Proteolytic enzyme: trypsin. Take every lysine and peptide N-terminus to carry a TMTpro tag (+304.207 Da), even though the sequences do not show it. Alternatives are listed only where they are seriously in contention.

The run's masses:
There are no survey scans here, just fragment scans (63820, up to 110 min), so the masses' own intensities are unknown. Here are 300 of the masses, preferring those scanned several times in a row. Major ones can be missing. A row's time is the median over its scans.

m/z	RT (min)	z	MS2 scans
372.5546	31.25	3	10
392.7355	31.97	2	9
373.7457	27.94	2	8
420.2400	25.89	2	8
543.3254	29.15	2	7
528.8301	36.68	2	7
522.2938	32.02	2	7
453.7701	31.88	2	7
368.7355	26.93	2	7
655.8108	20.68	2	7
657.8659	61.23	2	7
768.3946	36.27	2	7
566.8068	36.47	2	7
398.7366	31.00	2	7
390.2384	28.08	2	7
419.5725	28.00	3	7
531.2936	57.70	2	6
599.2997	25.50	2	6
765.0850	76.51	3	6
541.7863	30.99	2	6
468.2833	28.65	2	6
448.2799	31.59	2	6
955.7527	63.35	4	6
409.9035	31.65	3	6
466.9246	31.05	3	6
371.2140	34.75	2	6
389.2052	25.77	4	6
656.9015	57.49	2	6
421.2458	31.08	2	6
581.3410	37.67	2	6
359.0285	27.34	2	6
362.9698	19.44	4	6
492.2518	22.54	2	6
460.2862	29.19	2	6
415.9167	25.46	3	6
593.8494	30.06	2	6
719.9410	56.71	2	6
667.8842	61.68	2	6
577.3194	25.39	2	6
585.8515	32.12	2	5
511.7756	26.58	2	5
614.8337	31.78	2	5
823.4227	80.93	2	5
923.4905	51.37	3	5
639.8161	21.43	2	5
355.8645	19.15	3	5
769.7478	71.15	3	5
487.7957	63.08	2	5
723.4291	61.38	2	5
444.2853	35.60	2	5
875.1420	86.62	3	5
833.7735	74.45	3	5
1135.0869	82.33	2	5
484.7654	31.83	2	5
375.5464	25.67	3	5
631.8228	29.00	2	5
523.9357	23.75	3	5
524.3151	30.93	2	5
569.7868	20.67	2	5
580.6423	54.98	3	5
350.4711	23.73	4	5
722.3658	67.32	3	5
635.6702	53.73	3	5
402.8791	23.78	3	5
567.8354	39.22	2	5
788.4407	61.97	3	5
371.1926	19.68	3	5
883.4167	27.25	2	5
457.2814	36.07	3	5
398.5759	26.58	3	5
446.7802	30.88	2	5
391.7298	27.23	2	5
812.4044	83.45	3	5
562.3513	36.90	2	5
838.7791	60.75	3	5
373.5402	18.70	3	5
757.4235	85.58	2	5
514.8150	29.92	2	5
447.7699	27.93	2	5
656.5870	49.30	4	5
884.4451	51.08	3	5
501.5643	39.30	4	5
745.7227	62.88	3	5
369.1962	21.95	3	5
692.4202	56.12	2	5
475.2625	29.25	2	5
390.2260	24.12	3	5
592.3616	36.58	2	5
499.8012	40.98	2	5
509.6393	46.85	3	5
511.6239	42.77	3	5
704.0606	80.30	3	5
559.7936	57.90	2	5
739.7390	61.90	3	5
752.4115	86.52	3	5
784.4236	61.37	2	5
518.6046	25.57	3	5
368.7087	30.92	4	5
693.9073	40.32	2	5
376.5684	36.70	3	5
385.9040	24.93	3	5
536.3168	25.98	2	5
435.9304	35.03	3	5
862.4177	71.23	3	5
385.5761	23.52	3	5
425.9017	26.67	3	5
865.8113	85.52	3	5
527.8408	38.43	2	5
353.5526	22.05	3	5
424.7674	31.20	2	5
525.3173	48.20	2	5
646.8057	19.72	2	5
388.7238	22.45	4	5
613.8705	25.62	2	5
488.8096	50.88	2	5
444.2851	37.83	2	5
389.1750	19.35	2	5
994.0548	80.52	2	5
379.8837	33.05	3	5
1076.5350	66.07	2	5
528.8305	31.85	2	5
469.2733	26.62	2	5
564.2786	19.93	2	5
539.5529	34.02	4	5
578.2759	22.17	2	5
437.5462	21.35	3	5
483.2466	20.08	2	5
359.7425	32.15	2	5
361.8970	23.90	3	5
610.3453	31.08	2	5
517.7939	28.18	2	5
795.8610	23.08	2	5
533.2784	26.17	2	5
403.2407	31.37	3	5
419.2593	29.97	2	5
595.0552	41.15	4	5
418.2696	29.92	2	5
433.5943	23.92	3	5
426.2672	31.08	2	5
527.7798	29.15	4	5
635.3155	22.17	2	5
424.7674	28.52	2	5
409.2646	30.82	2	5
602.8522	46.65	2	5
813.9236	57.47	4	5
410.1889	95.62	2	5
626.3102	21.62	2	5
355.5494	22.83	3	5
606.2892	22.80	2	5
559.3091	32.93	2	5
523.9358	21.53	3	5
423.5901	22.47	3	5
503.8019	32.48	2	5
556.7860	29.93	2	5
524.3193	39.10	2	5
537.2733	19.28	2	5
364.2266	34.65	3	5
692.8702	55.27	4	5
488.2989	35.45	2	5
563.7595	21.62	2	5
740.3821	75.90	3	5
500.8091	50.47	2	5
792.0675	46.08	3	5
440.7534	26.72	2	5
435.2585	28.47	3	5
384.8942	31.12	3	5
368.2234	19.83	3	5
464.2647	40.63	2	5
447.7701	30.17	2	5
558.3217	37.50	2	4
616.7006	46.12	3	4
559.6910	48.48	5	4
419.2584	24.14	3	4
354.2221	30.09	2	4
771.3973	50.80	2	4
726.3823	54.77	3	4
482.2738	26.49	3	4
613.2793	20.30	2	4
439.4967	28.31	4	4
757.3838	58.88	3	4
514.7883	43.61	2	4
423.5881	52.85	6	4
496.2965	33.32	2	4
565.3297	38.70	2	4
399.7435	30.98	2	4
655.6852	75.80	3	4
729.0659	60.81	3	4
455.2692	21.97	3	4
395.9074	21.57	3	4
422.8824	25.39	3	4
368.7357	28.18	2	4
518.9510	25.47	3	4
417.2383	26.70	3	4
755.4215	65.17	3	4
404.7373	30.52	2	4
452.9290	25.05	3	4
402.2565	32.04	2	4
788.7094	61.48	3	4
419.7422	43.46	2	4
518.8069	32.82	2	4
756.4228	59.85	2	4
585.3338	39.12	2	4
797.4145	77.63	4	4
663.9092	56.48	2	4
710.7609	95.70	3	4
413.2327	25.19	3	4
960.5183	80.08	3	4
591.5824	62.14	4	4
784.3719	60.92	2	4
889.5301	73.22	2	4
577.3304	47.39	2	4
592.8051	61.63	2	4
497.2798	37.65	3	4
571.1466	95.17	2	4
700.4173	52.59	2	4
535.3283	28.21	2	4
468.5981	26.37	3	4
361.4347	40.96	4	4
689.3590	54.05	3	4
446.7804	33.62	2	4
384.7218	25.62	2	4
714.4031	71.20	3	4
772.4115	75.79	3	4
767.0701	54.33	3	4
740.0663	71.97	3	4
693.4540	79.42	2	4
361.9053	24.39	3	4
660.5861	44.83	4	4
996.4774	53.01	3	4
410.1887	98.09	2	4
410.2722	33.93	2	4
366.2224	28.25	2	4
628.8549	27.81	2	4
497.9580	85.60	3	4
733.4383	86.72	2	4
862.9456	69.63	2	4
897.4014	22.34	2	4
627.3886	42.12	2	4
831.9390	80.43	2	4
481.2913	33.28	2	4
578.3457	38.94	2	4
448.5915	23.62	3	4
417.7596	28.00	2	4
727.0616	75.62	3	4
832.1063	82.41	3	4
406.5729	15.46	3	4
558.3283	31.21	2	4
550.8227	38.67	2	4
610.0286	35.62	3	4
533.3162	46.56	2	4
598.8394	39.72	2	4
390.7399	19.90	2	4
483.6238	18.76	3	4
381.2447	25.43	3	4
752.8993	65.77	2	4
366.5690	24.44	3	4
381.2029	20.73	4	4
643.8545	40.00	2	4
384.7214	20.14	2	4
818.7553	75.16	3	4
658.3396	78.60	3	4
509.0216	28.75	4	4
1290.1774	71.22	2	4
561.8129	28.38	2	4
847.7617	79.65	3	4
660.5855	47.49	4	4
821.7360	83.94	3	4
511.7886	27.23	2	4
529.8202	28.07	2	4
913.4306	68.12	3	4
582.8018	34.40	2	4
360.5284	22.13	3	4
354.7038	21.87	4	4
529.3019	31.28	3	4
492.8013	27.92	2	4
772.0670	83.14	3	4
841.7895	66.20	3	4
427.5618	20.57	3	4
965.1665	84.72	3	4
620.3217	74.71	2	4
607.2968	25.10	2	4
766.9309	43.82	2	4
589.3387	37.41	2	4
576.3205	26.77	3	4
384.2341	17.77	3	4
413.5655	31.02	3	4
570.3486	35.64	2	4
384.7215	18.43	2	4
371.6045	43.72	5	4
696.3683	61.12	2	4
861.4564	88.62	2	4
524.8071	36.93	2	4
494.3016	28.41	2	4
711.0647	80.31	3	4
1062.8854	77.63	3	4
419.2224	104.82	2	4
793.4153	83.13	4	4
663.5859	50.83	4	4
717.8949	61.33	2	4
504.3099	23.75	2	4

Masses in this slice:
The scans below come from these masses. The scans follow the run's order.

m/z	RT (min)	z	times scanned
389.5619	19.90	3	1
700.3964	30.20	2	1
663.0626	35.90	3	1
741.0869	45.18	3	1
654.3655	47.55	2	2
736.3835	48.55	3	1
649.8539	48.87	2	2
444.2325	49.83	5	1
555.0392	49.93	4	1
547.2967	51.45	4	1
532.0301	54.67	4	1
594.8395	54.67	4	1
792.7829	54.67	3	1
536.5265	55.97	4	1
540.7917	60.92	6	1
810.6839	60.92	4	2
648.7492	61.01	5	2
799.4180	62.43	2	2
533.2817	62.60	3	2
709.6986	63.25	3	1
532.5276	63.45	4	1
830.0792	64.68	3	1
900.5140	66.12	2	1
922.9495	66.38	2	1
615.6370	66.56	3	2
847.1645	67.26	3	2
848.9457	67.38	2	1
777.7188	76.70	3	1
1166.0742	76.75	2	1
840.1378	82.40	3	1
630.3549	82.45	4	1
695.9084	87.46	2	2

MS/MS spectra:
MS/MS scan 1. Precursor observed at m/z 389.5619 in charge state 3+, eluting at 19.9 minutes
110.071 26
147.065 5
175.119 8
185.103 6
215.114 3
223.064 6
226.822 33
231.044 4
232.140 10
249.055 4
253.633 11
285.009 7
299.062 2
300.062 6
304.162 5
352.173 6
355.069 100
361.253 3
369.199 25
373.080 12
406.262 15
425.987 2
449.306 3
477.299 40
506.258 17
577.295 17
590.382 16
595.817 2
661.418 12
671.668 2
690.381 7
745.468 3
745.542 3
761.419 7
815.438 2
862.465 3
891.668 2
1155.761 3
Plausible peptides:
1) TAIAHHGR (99%)
Interpreted peaks: b2+ (477.299) | immonium H (110.071) | y3+ (369.199) | y4+ (506.258) | y5+ (577.295) | b3+ (590.382) | b1+ (406.262) | b4+ (661.418) | y4++ (253.633) | y2+ (232.140) | y1+ (175.119) | y7+ (761.419) | y6+ (690.381) | y3++ (185.103) | y3-NH3+ (352.173) | a2+ (449.306) | y2-NH3+ (215.114)

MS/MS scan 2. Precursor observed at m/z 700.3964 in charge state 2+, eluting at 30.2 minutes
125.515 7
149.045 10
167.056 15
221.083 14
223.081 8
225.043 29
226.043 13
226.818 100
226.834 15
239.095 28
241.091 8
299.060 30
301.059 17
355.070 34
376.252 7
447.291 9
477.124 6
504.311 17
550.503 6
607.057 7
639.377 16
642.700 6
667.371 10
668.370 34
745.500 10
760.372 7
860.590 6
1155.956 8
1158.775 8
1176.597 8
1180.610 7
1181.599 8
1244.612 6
Plausible peptides: no confident match

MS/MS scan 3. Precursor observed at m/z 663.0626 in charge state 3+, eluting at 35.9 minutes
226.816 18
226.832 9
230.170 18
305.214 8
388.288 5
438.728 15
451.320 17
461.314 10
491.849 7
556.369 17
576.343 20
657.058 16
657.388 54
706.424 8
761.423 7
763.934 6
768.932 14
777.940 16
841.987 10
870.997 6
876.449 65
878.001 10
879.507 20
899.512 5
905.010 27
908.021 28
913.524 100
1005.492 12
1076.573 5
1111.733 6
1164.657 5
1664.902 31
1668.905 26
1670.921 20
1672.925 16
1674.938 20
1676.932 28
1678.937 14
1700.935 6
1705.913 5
Plausible peptides:
1) RDANDEVKK (99%)
Interpreted peaks: b5+ (876.449) | precursor-NH3+++ (657.388) | b2+ (576.343) | y1+ (451.320) | y4++ (556.369) | precursor-H2O+++ (657.058) | b5++ (438.728) | b8++ (768.932) | b6+ (1005.492) | b1+ (461.314) | intact tag (305.214) | y7++ (706.424) | b4+ (761.423) | y3++ (491.849) | y4+ (1111.733) | y8++ (763.934)

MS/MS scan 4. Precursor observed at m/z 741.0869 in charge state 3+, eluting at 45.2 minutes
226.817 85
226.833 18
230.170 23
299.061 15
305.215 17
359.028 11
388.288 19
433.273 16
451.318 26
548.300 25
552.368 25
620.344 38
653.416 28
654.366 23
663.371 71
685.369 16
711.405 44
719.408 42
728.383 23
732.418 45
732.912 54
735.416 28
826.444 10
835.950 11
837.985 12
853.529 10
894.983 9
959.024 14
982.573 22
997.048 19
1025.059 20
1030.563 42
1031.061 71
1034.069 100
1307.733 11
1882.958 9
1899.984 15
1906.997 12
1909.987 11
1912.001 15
Plausible peptides:
1) QDKSGDESLTTK (99%)
Interpreted peaks: b6++ (620.344) | precursor-NH3+++ (735.416) | y3+ (653.416) | y1+ (451.318) | y2+ (552.368) | b2+ (548.300) | b8++ (728.383) | y6+ (982.573) | intact tag (305.215) | b1+ (433.273) | b10-H2O++ (826.444) | y5+ (853.529)

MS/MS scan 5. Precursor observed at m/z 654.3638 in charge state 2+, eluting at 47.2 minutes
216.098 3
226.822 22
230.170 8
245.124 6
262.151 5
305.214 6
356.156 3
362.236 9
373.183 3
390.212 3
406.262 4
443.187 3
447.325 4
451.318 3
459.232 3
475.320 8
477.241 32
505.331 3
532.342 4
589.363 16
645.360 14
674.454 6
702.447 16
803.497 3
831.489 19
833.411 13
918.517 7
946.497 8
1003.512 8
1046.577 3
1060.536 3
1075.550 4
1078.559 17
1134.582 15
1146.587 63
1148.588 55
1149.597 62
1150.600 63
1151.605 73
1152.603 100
Plausible peptides:
1) GLGGLESQSR (99%)
Interpreted peaks: y4+ (477.241) | b6+ (831.489) | b4+ (589.363) | b5+ (702.447) | precursor-H2O++ (645.360) | y8+ (833.411) | b1+ (362.236) | y9+ (946.497) | b2+ (475.320) | b7+ (918.517) | intact tag (305.214) | y2-NH3+ (245.124) | a5+ (674.454) | y2+ (262.151) | b3+ (532.342) | a2+ (447.325) | a6+ (803.497) | y3+ (390.212) | y4-H2O+ (459.232) | b8+ (1046.577) | y3-NH3+ (373.183)

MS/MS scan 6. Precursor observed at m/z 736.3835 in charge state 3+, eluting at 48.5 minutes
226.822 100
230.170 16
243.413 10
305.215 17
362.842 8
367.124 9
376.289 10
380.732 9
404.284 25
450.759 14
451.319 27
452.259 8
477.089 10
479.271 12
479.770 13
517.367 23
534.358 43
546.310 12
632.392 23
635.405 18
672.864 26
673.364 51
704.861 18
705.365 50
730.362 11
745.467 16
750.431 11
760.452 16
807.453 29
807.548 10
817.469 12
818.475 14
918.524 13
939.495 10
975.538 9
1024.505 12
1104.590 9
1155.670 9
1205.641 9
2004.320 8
Plausible peptides:
1) VIDQGTGETMGDM(ox)TK (45%)
2) VIDQGTGETM(ox)GDMTK (45%)
Same sequence; the site is what is uncertain.
Interpreted peaks, taking the likeliest candidate: y2-H2O+ (534.358) | y5-CH4SO+ (807.453) | y1+ (451.319) | b1+ (404.284) | b3+ (632.392) | b2+ (517.367) | y3-CH4SO+ (635.405) | intact tag (305.215) | b4+ (760.452) | b6+ (918.524) | b5+ (817.469) | precursor-H2O+++ (730.362) | y4-CH4SO+ (750.431) | a1+ (376.289) | b7+ (975.538) | b8+ (1104.590) | b9+ (1205.641)

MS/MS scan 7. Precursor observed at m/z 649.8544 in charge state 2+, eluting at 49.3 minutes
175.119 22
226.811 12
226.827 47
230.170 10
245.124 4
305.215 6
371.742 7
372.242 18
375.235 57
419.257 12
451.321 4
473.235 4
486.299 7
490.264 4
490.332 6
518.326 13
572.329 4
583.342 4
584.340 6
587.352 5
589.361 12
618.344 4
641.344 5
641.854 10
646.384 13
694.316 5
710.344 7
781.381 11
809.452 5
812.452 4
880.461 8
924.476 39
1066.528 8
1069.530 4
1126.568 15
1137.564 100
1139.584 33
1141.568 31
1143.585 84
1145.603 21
Plausible peptides:
1) NVAGYDLSR (99%)
Interpreted peaks: y3+ (375.235) | b6+ (924.476) | y1+ (175.119) | b4+ (646.384) | b2+ (518.326) | b1+ (419.257) | b3+ (589.361) | y7+ (781.381) | y8+ (880.461) | y6+ (710.344) | a2+ (490.332) | intact tag (305.215) | precursor-NH3++ (641.344) | b5+ (809.452) | b3-NH3+ (572.329) | y4+ (490.264) | y2-NH3+ (245.124) | y4-NH3+ (473.235)

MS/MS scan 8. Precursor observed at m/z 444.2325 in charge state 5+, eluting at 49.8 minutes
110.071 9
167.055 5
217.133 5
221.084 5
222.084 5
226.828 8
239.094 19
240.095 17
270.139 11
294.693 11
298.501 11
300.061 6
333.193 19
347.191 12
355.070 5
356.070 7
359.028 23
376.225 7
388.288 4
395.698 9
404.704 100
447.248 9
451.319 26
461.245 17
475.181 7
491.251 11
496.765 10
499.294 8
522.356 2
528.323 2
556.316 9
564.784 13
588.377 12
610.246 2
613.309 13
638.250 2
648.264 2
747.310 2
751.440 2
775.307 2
Plausible peptides:
1) GHGHDLAPFDDYHK (99%)
Interpreted peaks: b5++ (404.704) | y1+ (451.319) | b6++ (461.245) | y6++ (564.784) | y7++ (613.309) | b4++ (347.191) | y2+ (588.377) | y2++ (294.693) | b5+++ (270.139) | y5++ (491.251) | b7++ (496.765) | b3+ (556.316) | immonium H (110.071) | b5-H2O++ (395.698) | b2+ (499.294) | y3++ (376.225) | int. PFDD (475.181) | y3+ (751.440) | int. PFDDYH (775.307) | a3+ (528.323)

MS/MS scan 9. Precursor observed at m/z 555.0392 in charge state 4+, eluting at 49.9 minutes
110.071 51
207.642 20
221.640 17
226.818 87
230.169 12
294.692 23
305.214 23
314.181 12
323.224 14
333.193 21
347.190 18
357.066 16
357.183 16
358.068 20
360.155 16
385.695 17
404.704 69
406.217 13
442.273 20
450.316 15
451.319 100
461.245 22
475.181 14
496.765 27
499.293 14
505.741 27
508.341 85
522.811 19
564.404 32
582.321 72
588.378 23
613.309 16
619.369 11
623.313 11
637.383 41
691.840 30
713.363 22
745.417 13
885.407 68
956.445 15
Same neutral mass as scan 8, at another charge and at about the same time. The peaks in common include scan 8's b4++, b5++, b6++, b7++, y1+, y2+, y2++ and y7++.
Plausible peptides:
1) GHGHDLAPFDDYHK (98%)
Interpreted peaks: y1+ (451.319) | b5++ (404.704) | immonium H (110.071) | b7++ (496.765) | y2++ (294.692) | y2+ (588.378) | intact tag (305.214) | b6++ (461.245) | b4++ (347.190) | y7++ (613.309) | int. PFD (360.155) | b2+ (499.293) | int. PFDD (475.181)
Likely co-fragmented peptide: GYGMGDAAEGK, charge 3, m/z 555.29; its peaks: y2+ (508.341) | b3+ (582.321) | y3+ (637.383) | b4+ (713.363) | b6+ (885.407) | b7+ (956.445)

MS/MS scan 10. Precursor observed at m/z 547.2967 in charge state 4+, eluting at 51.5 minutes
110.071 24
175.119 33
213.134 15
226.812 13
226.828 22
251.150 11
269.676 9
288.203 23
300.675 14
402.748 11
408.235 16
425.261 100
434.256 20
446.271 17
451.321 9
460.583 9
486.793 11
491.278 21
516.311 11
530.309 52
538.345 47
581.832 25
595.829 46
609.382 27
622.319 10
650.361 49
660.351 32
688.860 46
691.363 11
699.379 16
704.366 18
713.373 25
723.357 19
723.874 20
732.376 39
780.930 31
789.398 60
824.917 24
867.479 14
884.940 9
Plausible peptides:
1) LETRPASMEGSNAIHIR (99%)
Interpreted peaks: y3+ (425.261) | b12++ (789.398) | b7++ (530.309) | y4+ (538.345) | b8++ (595.829) | b10++ (688.860) | b11++ (732.376) | y1+ (175.119) | b9++ (660.351) | y5+ (609.382) | immonium H (110.071) | b13++ (824.917) | y2+ (288.203) | y3-NH3+ (408.235) | y3++ (213.134) | y8+ (867.479) | b6++ (486.793) | int. IH (251.150) | b4++ (402.748) | y4++ (269.676) | y16++ (884.940)

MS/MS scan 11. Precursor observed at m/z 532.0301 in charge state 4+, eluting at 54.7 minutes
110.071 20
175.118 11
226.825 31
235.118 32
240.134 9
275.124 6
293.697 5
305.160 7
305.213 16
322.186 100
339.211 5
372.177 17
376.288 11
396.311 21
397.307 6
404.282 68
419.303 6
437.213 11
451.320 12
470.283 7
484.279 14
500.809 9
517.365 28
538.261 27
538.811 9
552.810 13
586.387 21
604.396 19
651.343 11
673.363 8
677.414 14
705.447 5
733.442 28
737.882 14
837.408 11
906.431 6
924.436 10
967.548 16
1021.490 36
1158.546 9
Plausible peptides:
1) VLSEPHHPSGELTDFR (99%)
Interpreted peaks: y2+ (322.186) | b1+ (404.282) | y9+ (1021.490) | int. PH (235.118) | b2+ (517.365) | b4+ (733.442) | y4+ (538.261) | b3-H2O+ (586.387) | immonium H (110.071) | b3+ (604.396) | int. PHH (372.177) | b6+ (967.548) | intact tag (305.213) | b6++ (484.279) | b11++ (737.882) | b7++ (552.810) | y3+ (437.213) | y5+ (651.343) | y7+ (837.408) | a1+ (376.288) | y1+ (175.118) | y8+ (924.436) | y10+ (1158.546) | b10++ (673.363) | y2-NH3+ (305.160) | int. HH (275.124) | y8-H2O+ (906.431) | a4+ (705.447)

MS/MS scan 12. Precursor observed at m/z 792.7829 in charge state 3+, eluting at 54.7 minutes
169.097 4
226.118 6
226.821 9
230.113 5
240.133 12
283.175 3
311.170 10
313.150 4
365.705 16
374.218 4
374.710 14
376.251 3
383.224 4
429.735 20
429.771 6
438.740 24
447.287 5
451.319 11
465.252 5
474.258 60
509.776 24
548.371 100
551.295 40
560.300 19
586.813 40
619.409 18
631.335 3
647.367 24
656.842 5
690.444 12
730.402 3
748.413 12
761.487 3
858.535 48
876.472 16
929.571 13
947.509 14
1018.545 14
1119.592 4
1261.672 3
Plausible peptides:
1) AAAETQAATAASVAPAAAPK (99%)
Interpreted peaks: y2+ (548.371) | y6+ (858.535) | b4+ (647.367) | y3+ (619.409) | b6+ (876.472) | b8+ (1018.545) | b7+ (947.509) | y7+ (929.571) | int. APA (240.133) | b5+ (748.413) | y4+ (690.444) | y1+ (451.319) | int. APAA (311.170) | y6++ (429.771) | int. TQ (230.113) | b2+ (447.287) | int. AP (169.097) | b9+ (1119.592) | y5+ (761.487) | b11+ (1261.672) | b5-H2O+ (730.402) | b1+ (376.251)

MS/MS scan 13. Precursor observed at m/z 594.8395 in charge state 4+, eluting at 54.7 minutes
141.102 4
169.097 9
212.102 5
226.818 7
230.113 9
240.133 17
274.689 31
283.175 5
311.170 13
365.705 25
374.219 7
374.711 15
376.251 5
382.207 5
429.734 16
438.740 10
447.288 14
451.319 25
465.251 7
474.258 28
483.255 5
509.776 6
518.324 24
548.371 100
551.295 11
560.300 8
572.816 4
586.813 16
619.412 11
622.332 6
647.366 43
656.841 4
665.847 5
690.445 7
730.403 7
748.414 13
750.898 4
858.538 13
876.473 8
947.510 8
Same neutral mass as scan 12, in a different charge state and at about the same time. Shared peaks include scan 12's b5+, b6+, b7+, y1+, y2+, y3+, y4+ and y6+.
Plausible peptides:
1) AAAETQAATAASVAPAAAPK (99%)
Interpreted peaks: y2+ (548.371) | b4+ (647.366) | y2++ (274.689) | y1+ (451.319) | b3+ (518.324) | int. APA (240.133) | b2+ (447.288) | y6+ (858.538) | int. APAA (311.170) | b5+ (748.414) | y3+ (619.412) | int. AP (169.097) | int. TQ (230.113) | b6+ (876.473) | b7+ (947.510) | b5-H2O+ (730.403) | y4+ (690.445) | int. TQ-H2O (212.102) | b1+ (376.251) | int. AP-CO (141.102)

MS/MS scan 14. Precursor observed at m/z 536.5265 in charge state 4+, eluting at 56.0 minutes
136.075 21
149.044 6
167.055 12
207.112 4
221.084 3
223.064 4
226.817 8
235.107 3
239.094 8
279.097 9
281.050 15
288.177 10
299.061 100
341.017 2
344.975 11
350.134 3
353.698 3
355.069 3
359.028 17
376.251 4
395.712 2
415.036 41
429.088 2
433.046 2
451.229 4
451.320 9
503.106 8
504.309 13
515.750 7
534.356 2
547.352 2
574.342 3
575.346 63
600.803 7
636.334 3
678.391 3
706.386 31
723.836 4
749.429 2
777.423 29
Plausible peptides:
1) EMAHQELGMDVM(ox)K (85%)
Interpreted peaks: y1+ (451.320) | b6++ (515.750) | b8++ (600.803) | b5++ (451.229) | b10++ (723.836) | b3+ (636.334) | y2-CH4SO+ (534.356)

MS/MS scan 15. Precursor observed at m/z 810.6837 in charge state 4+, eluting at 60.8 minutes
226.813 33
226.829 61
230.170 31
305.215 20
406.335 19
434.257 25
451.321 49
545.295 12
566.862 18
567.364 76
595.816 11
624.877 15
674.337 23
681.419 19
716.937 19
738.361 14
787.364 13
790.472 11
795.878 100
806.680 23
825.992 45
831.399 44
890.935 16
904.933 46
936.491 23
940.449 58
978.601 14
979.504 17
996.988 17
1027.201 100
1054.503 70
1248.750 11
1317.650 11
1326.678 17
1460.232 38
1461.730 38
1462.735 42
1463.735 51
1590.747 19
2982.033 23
Plausible peptides:
1) EHNFTREQQDAFAIDSYKK (99%)
Interpreted peaks: y4++ (567.364) | y1+ (451.321) | y9++ (825.992) | b1+ (434.257) | intact tag (305.215) | y6++ (681.419) | y7++ (716.937) | y5++ (624.877) | b6++ (545.295) | y8++ (790.472) | y5+ (1248.750)

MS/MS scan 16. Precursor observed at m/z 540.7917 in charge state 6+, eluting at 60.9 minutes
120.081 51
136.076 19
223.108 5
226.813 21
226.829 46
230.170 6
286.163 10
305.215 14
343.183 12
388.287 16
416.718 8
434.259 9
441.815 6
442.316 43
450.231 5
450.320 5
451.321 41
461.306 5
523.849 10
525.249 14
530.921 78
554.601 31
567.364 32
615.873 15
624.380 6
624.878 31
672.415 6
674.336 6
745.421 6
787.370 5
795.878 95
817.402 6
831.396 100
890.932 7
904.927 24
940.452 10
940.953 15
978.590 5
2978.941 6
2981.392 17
The same neutral mass as scan 15, in a different charge state and at about the same time. The peaks in common include that scan's b1+, y1+, y4++ and y5++.
Plausible peptides:
1) EHNFTREQQDAFAIDSYKK (99%)
Interpreted peaks: immonium F (120.081) | y2++ (442.316) | y1+ (451.321) | y4++ (567.364) | y5++ (624.878) | immonium Y (136.076) | y5-H2O++ (615.873) | intact tag (305.215) | b3++ (343.183) | y3++ (523.849) | b2++ (286.163) | b1+ (434.259) | b4++ (416.718) | y6-H2O++ (672.415)

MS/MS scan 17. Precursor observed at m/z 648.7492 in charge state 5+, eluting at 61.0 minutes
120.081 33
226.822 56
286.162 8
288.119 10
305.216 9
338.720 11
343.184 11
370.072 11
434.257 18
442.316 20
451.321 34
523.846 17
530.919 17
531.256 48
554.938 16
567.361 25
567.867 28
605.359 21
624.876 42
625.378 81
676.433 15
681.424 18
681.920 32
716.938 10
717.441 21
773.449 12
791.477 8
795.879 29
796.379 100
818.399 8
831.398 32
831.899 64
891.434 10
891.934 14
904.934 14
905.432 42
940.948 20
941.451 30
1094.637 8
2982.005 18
The same neutral mass as scan 16, in a different charge state and at about the same time. Shared peaks include that scan's b1+, b2++, b3++, y1+, y2++, y3++, y4++ and y5++.
Plausible peptides:
1) EHNFTREQQDAFAIDSYKK (99%)
Interpreted peaks: y5++ (624.876) | y1+ (451.321) | immonium F (120.081) | y4++ iso1 (567.867) | y4++ (567.361) | y2++ (442.316) | b1+ (434.257) | y6++ (681.424) | y3++ (523.846) | b3++ (343.184) | y7++ (716.938) | intact tag (305.216) | b2++ (286.162)

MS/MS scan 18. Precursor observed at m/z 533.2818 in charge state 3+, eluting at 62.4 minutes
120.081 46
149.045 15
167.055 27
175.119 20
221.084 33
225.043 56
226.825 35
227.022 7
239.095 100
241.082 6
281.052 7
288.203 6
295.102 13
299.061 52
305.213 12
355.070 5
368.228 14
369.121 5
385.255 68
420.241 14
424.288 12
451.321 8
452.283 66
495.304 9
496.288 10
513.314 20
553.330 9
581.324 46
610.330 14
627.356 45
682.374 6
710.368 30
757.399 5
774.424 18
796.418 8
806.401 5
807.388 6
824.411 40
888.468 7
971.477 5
Plausible peptides:
1) FEENFNQPIR (99%)
Interpreted peaks: y3+ (385.255) | b1+ (452.283) | immonium F (120.081) | b2+ (581.324) | y5+ (627.356) | b4+ (824.411) | b3+ (710.368) | y1+ (175.119) | y4+ (513.314) | y6+ (774.424) | y3-NH3+ (368.228) | y5-NH3+ (610.330) | intact tag (305.213) | a1+ (424.288) | y4-NH3+ (496.288) | y4-H2O+ (495.304) | a2+ (553.330) | a4+ (796.418) | y7+ (888.468) | y2+ (288.203) | b4-NH3+ (807.388) | a3+ (682.374) | b4-H2O+ (806.401) | y6-NH3+ (757.399) | b5+ (971.477)

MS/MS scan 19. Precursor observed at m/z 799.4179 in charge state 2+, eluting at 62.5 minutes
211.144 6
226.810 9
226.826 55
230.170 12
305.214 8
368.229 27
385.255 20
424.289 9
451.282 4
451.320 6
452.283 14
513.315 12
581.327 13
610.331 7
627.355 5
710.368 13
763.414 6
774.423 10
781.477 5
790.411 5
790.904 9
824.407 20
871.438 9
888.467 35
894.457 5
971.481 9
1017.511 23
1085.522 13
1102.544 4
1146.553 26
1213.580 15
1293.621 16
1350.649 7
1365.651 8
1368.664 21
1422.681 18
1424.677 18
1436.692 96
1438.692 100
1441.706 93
The same neutral mass as scan 18, at another charge and at about the same time. Recurring here: scan 18's b3+, b4+, b5+, y3+, y4+, y5+, y6+ and y7+.
Plausible peptides:
1) FEENFNQPIR (99%)
Interpreted peaks: y7+ (888.467) | y3-NH3+ (368.229) | y9+ (1146.553) | y8+ (1017.511) | y3+ (385.255) | b4+ (824.407) | b7+ (1213.580) | b1+ (452.283) | b2+ (581.327) | b6+ (1085.522) | b3+ (710.368) | y4+ (513.315) | y6+ (774.423) | a1+ (424.289) | precursor-NH3++ (790.904) | b5+ (971.481) | y7-NH3+ (871.438) | intact tag (305.214) | y5-NH3+ (610.331) | y5+ (627.355) | precursor-H2O++ (790.411)

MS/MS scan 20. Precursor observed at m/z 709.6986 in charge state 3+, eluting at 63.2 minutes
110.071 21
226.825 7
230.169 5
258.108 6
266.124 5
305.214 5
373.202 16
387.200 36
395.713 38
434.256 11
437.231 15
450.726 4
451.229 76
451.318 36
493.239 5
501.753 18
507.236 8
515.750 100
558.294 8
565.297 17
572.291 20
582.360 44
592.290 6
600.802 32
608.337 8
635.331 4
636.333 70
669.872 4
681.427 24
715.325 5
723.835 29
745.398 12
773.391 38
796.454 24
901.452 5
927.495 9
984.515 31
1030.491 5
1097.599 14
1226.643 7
Relative to scan 14, the neutral mass is about 16.00 Da lighter. Recurring here: scan 14's b3+, b5++, b6++, b8++, b10++ and y1+.
Plausible peptides:
1) EMAHQELGMDVMK (99%)
Interpreted peaks: b6++ (515.750) | b5++ (451.229) | b3+ (636.333) | y2+ (582.360) | b4+ (773.391) | b4++ (387.200) | y1+ (451.318) | b8++ (600.802) | y6+ (984.515) | b10++ (723.835) | y4+ (796.454) | y3+ (681.427) | immonium H (110.071) | b7++ (572.291) | b2+ (565.297) | y7+ (1097.599) | a4+ (745.398) | b1+ (434.256) | y5+ (927.495) | b6-NH3++ (507.236) | a3+ (608.337) | y8+ (1226.643) | int. QE (258.108) | b8-NH3++ (592.290) | b6+ (1030.491) | b5+ (901.452) | int. HQ (266.124) | b10-NH3++ (715.325) | intact tag (305.214)

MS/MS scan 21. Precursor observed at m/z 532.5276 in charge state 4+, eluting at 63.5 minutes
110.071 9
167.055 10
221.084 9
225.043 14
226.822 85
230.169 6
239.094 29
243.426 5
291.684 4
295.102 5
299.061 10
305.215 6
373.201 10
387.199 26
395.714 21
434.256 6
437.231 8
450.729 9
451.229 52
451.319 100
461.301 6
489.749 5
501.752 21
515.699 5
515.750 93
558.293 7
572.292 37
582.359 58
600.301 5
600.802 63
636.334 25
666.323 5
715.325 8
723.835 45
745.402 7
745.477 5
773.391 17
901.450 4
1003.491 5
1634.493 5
Same neutral mass as scan 20, at another charge and at about the same time. Recurring here: that scan's b5+, b5++, b6++, b7++, b8++, b10++, y1+ and y2+.
Plausible peptides:
1) EMAHQELGMDVMK (99%)
Interpreted peaks: y1+ (451.319) | b6++ (515.750) | b8++ (600.802) | y2+ (582.359) | b5++ (451.229) | b10++ (723.835) | b7++ (572.292) | b4++ (387.199) | b3+ (636.334) | b4+ (773.391) | immonium H (110.071) | b10-NH3++ (715.325) | a4+ (745.402) | b1+ (434.256) | intact tag (305.215) | b9++ (666.323) | y2++ (291.684) | b5+ (901.450)

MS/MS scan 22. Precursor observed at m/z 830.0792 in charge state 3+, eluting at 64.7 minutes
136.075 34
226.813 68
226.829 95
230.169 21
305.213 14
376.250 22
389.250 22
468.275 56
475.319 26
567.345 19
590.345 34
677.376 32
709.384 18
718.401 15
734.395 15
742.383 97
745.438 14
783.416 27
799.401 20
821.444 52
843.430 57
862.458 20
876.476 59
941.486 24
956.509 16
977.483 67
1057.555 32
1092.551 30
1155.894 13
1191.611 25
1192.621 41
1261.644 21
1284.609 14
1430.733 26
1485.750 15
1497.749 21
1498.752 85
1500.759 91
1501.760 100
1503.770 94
Plausible peptides:
1) AVDSGQDYSGFTLTPSAQSPR (99%)
Interpreted peaks: y7+ (742.383) | b7+ (977.483) | y8+ (843.430) | b3+ (590.345) | immonium Y (136.075) | b4+ (677.376) | y10+ (1057.555) | b2+ (475.319) | b1+ (376.250) | y12+ (1261.644) | b6+ (862.458) | y9+ (956.509) | b5+ (734.395) | intact tag (305.213) | b10+ (1284.609)

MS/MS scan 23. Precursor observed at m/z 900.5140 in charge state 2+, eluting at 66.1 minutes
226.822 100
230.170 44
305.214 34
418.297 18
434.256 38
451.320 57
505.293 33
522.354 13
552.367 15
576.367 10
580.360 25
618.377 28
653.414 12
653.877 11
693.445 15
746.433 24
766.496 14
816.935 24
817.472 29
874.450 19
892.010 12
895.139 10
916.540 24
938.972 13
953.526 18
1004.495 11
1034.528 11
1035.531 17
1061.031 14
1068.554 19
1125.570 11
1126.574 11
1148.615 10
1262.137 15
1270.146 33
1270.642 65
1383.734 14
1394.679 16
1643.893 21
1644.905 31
Plausible peptides:
1) IGTVDEDLTTK (99%)
Interpreted peaks: y1+ (451.320) | intact tag (305.214) | b1+ (418.297) | y2+ (552.367) | y4+ (766.496) | y3+ (653.414) | b7+ (1034.528) | b3+ (576.367)
Likely co-fragmented peptide: EALQAVYARPNDDEMIEK, charge 3, m/z 900.81; its peaks: b2+ (505.293) | y2+ (580.360) | b3+ (618.377) | y3+ (693.445) | b4+ (746.433) | b5+ (817.472) | b6+ (916.540) | y5+ (953.526) | y6+ (1068.554) | y9+ (1394.679)

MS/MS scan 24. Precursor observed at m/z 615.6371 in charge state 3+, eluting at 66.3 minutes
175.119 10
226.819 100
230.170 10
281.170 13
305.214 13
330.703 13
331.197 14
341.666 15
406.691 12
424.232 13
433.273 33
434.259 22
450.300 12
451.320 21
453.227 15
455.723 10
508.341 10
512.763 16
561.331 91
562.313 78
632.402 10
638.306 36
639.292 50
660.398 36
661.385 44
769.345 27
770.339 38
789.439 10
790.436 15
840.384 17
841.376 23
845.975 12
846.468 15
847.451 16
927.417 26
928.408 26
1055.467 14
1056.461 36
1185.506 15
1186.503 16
Plausible peptides:
1) QQVEGASAMGQ(deam)MFR (70%)
Interpreted peaks: b2+ (561.331) | y5+ (639.292) | y6+ (770.339) | b3+ (660.398) | y10+ (1056.461) | b1+ (433.273) | y8+ (928.408) | y7+ (841.376) | y11+ iso1 (1186.503) | b5+ (846.468) | y11+ (1185.506) | y3+ (453.227) | intact tag (305.214) | y1+ (175.119) | b4+ (789.439) | a3+ (632.402)

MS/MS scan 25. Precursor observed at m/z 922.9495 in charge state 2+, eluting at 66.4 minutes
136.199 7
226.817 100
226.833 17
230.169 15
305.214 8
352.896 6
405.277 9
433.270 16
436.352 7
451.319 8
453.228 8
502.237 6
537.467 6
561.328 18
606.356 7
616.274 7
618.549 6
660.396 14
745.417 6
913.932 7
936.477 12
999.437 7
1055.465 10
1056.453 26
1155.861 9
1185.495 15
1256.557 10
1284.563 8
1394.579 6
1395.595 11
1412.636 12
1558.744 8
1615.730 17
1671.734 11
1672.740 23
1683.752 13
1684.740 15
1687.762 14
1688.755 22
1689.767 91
Plausible peptides:
1) QQVEGASAMGQ(deam)MFR (80%)
Interpreted peaks: y10+ (1056.453) | b2+ (561.328) | b1+ (433.270) | y11+ (1185.495) | b3+ (660.396) | y13-NH3+ (1395.595) | a1+ (405.277) | intact tag (305.214) | y3+ (453.228) | y12+ (1284.563) | y9+ (999.437) | precursor-H2O++ (913.932)

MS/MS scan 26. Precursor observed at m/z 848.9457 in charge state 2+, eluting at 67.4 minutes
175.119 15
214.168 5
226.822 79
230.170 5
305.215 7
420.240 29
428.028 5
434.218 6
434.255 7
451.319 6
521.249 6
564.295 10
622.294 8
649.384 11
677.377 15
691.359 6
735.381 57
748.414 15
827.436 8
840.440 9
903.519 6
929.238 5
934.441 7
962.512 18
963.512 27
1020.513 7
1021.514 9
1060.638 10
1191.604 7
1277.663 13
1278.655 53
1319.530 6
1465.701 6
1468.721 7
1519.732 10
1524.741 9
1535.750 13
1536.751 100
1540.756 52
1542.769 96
Plausible peptides:
1) DSGIAVDLTSAGMR (99%)
Interpreted peaks: y7+ (735.381) | b1+ (420.240) | b7+ (962.512) | y1+ (175.119) | b5+ (748.414) | b4+ (677.377) | a4+ (649.384) | b3+ (564.295) | y10+ iso1 (1021.514) | precursor-NH3++ (840.440) | y6+ (622.294) | y10+ (1020.513) | intact tag (305.215) | y5+ (521.249) | y4+ (434.218)

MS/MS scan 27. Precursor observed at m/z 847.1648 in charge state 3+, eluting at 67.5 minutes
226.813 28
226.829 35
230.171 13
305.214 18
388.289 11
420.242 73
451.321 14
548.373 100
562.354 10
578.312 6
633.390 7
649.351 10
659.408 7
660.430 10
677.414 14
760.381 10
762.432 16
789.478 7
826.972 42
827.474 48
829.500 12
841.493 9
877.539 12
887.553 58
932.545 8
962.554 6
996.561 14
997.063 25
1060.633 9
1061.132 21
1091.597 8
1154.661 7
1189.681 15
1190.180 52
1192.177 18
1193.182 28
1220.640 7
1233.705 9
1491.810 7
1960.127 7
Plausible peptides:
1) N(deam)GTAISLEEKPLEPK (99%)
Interpreted peaks: y2+ (548.373) | b1+ (420.242) | y5+ (887.553) | b10++ iso1 (827.474) | b10++ (826.972) | b13++ iso1 (997.063) | y14++ iso1 (1061.132) | intact tag (305.214) | b5+ (762.432) | b13++ (996.561) | y1+ (451.321) | y3+ (677.414) | b4+ (649.351) | y6++ (660.430) | int. EK (562.354) | y14++ (1060.633) | precursor-NH3+++ (841.493) | b8+ (1091.597) | b9+ (1220.640) | y8++ (789.478) | y3-H2O+ (659.408) | b7+ (962.554) | b3+ (578.312)

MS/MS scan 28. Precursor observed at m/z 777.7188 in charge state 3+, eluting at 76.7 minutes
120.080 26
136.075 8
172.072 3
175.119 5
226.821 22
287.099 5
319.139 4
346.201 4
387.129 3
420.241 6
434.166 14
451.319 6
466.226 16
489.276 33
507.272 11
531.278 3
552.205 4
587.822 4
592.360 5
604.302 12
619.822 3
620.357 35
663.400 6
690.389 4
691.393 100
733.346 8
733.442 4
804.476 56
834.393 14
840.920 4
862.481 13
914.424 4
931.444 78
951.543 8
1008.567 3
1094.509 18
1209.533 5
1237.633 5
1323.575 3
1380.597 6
Plausible peptides:
1) DSLAIFGNDYPTEDGTGVR (99%)
Interpreted peaks: b4+ (691.393) | y9+ (931.444) | b5+ (804.476) | b3+ (620.357) | y5+ (489.276) | immonium F (120.080) | y10+ (1094.509) | y9++ (466.226) | int. FGND (434.166) | y8+ (834.393) | y6+ (604.302) | b2+ (507.272) | y7+ (733.346) | b6+ (951.543) | immonium Y (136.075) | a4+ (663.400) | b1+ (420.241) | y13+ (1380.597) | y1+ (175.119) | int. GND (287.099) | y11+ (1209.533) | b9+ (1237.633) | a3+ (592.360) | int. FGN (319.139) | y9-NH3+ (914.424) | int. GN (172.072) | b7+ (1008.567) | y12+ (1323.575)

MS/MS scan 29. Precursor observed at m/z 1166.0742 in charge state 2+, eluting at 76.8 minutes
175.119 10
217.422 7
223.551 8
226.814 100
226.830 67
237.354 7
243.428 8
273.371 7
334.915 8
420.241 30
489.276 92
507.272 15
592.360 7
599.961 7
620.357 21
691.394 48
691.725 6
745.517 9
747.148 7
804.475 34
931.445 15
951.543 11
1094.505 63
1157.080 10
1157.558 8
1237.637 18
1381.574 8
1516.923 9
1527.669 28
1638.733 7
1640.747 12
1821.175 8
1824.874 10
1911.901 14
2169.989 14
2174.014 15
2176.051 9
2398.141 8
Same neutral mass as scan 28, in a different charge state and at about the same time. The peaks in common include scan 28's b4+, b5+, b6+, b9+, y1+, y5+, y9+ and y10+.
Plausible peptides:
1) DSLAIFGNDYPTEDGTGVR (99%)
Interpreted peaks: y5+ (489.276) | y10+ (1094.505) | b4+ (691.394) | b5+ (804.475) | b1+ (420.241) | y14+ (1527.669) | b3+ (620.357) | b9+ (1237.637) | y9+ (931.445) | b2+ (507.272) | y18+ (1911.901) | y15+ (1640.747) | b6+ (951.543) | y17+ (1824.874) | y1+ (175.119) | precursor-NH3++ (1157.558) | a3+ (592.360)

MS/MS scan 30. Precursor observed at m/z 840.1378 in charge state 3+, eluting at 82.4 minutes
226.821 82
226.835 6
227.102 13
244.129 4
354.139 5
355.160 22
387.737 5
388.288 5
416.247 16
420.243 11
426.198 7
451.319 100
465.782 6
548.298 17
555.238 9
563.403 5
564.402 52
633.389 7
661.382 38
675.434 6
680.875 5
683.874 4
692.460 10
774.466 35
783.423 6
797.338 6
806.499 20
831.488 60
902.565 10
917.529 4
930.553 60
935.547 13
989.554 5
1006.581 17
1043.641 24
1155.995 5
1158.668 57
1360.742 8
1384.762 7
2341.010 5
Plausible peptides:
1) DQLLGVIDPEQAENQIK (99%)
Interpreted peaks: y1+ (451.319) | b5+ (831.488) | b6+ (930.553) | b8+ (1158.668) | y2+ (564.402) | b3+ (661.382) | b4+ (774.466) | b7+ (1043.641) | int. PEQ (355.160) | y4+ (806.499) | y6+ (1006.581) | b2+ (548.298) | y5+ (935.547) | int. PE (227.102) | b1+ (420.243) | y3+ (692.460) | a6+ (902.565) | int. PEQAE (555.238) | y9+ (1360.742) | int. PEQA (426.198) | a3+ (633.389) | b10+ (1384.762) | y3-NH3+ (675.434) | y6-NH3+ (989.554) | y9++ (680.875) | y5-H2O+ (917.529)

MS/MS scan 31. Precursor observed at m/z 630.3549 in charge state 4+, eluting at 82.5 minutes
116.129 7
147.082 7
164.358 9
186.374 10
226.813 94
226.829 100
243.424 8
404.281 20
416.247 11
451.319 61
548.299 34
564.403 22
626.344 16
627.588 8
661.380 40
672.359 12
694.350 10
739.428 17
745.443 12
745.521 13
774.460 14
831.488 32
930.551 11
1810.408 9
The same neutral mass as scan 30, at another charge and at about the same time. The peaks in common include that scan's b2+, b3+, b4+, b5+, b6+, y1+ and y2+.
Plausible peptides:
1) DQLLGVIDPEQAENQIK (90%)
Interpreted peaks: y1+ (451.319) | b3+ (661.380) | b2+ (548.299) | b5+ (831.488) | y2+ (564.403) | b4+ (774.460) | y9-NH3++ (672.359) | b6+ (930.551)

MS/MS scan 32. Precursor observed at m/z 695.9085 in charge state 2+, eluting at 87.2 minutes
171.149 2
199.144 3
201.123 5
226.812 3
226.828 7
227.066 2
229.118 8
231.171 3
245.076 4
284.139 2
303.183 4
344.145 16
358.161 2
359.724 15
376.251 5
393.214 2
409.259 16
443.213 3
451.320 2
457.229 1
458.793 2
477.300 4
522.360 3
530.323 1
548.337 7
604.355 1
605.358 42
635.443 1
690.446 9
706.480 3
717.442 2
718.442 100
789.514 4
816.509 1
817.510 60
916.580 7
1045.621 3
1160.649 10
Plausible peptides:
1) ATAGLVVEDLV (99%)
Interpreted peaks: b5+ (718.442) | b6+ (817.510) | b4+ (605.358) | int. VED (344.145) | b9+ (1160.649) | a5+ (690.446) | int. VE (229.118) | b7+ (916.580) | b3+ (548.337) | int. VE-CO (201.123) | b1+ (376.251) | int. ED (245.076) | a6+ (789.514) | b2+ (477.300) | int. VVED (443.213) | y2+ (231.171) | int. VV (199.144) | b8+ (1045.621) | int. VV-CO (171.149) | int. EDL (358.161) | int. ED-H2O (227.066) | y4-H2O+ (457.229) | b3-H2O+ (530.323)

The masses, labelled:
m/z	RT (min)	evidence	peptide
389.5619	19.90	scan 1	TAIAHHGR
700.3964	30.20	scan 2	unknown
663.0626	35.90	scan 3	RDANDEVKK
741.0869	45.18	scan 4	QDKSGDESLTTK
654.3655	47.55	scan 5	GLGGLESQSR
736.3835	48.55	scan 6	VIDQGTGETMGDM(ox)TK (site uncertain)
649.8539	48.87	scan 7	NVAGYDLSR
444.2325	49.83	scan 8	GHGHDLAPFDDYHK
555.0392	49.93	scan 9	GHGHDLAPFDDYHK
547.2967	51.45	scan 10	LETRPASMEGSNAIHIR
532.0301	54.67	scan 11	VLSEPHHPSGELTDFR
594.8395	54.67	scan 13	AAAETQAATAASVAPAAAPK
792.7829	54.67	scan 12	AAAETQAATAASVAPAAAPK
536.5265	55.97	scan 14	EMAHQELGMDVM(ox)K
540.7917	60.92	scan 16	EHNFTREQQDAFAIDSYKK
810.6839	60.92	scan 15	EHNFTREQQDAFAIDSYKK
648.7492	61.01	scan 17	EHNFTREQQDAFAIDSYKK
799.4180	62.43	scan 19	FEENFNQPIR
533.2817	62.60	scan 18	FEENFNQPIR
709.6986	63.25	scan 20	EMAHQELGMDVMK
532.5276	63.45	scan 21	EMAHQELGMDVMK
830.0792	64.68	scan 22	AVDSGQDYSGFTLTPSAQSPR
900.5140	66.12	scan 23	IGTVDEDLTTK
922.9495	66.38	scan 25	QQVEGASAMGQ(deam)MFR (uncertain)
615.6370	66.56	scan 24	QQVEGASAMGQ(deam)MFR (uncertain)
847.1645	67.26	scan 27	N(deam)GTAISLEEKPLEPK
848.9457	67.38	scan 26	DSGIAVDLTSAGMR
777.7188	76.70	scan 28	DSLAIFGNDYPTEDGTGVR
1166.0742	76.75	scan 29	DSLAIFGNDYPTEDGTGVR
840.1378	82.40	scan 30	DQLLGVIDPEQAENQIK
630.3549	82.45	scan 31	DQLLGVIDPEQAENQIK
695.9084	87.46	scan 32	ATAGLVVEDLV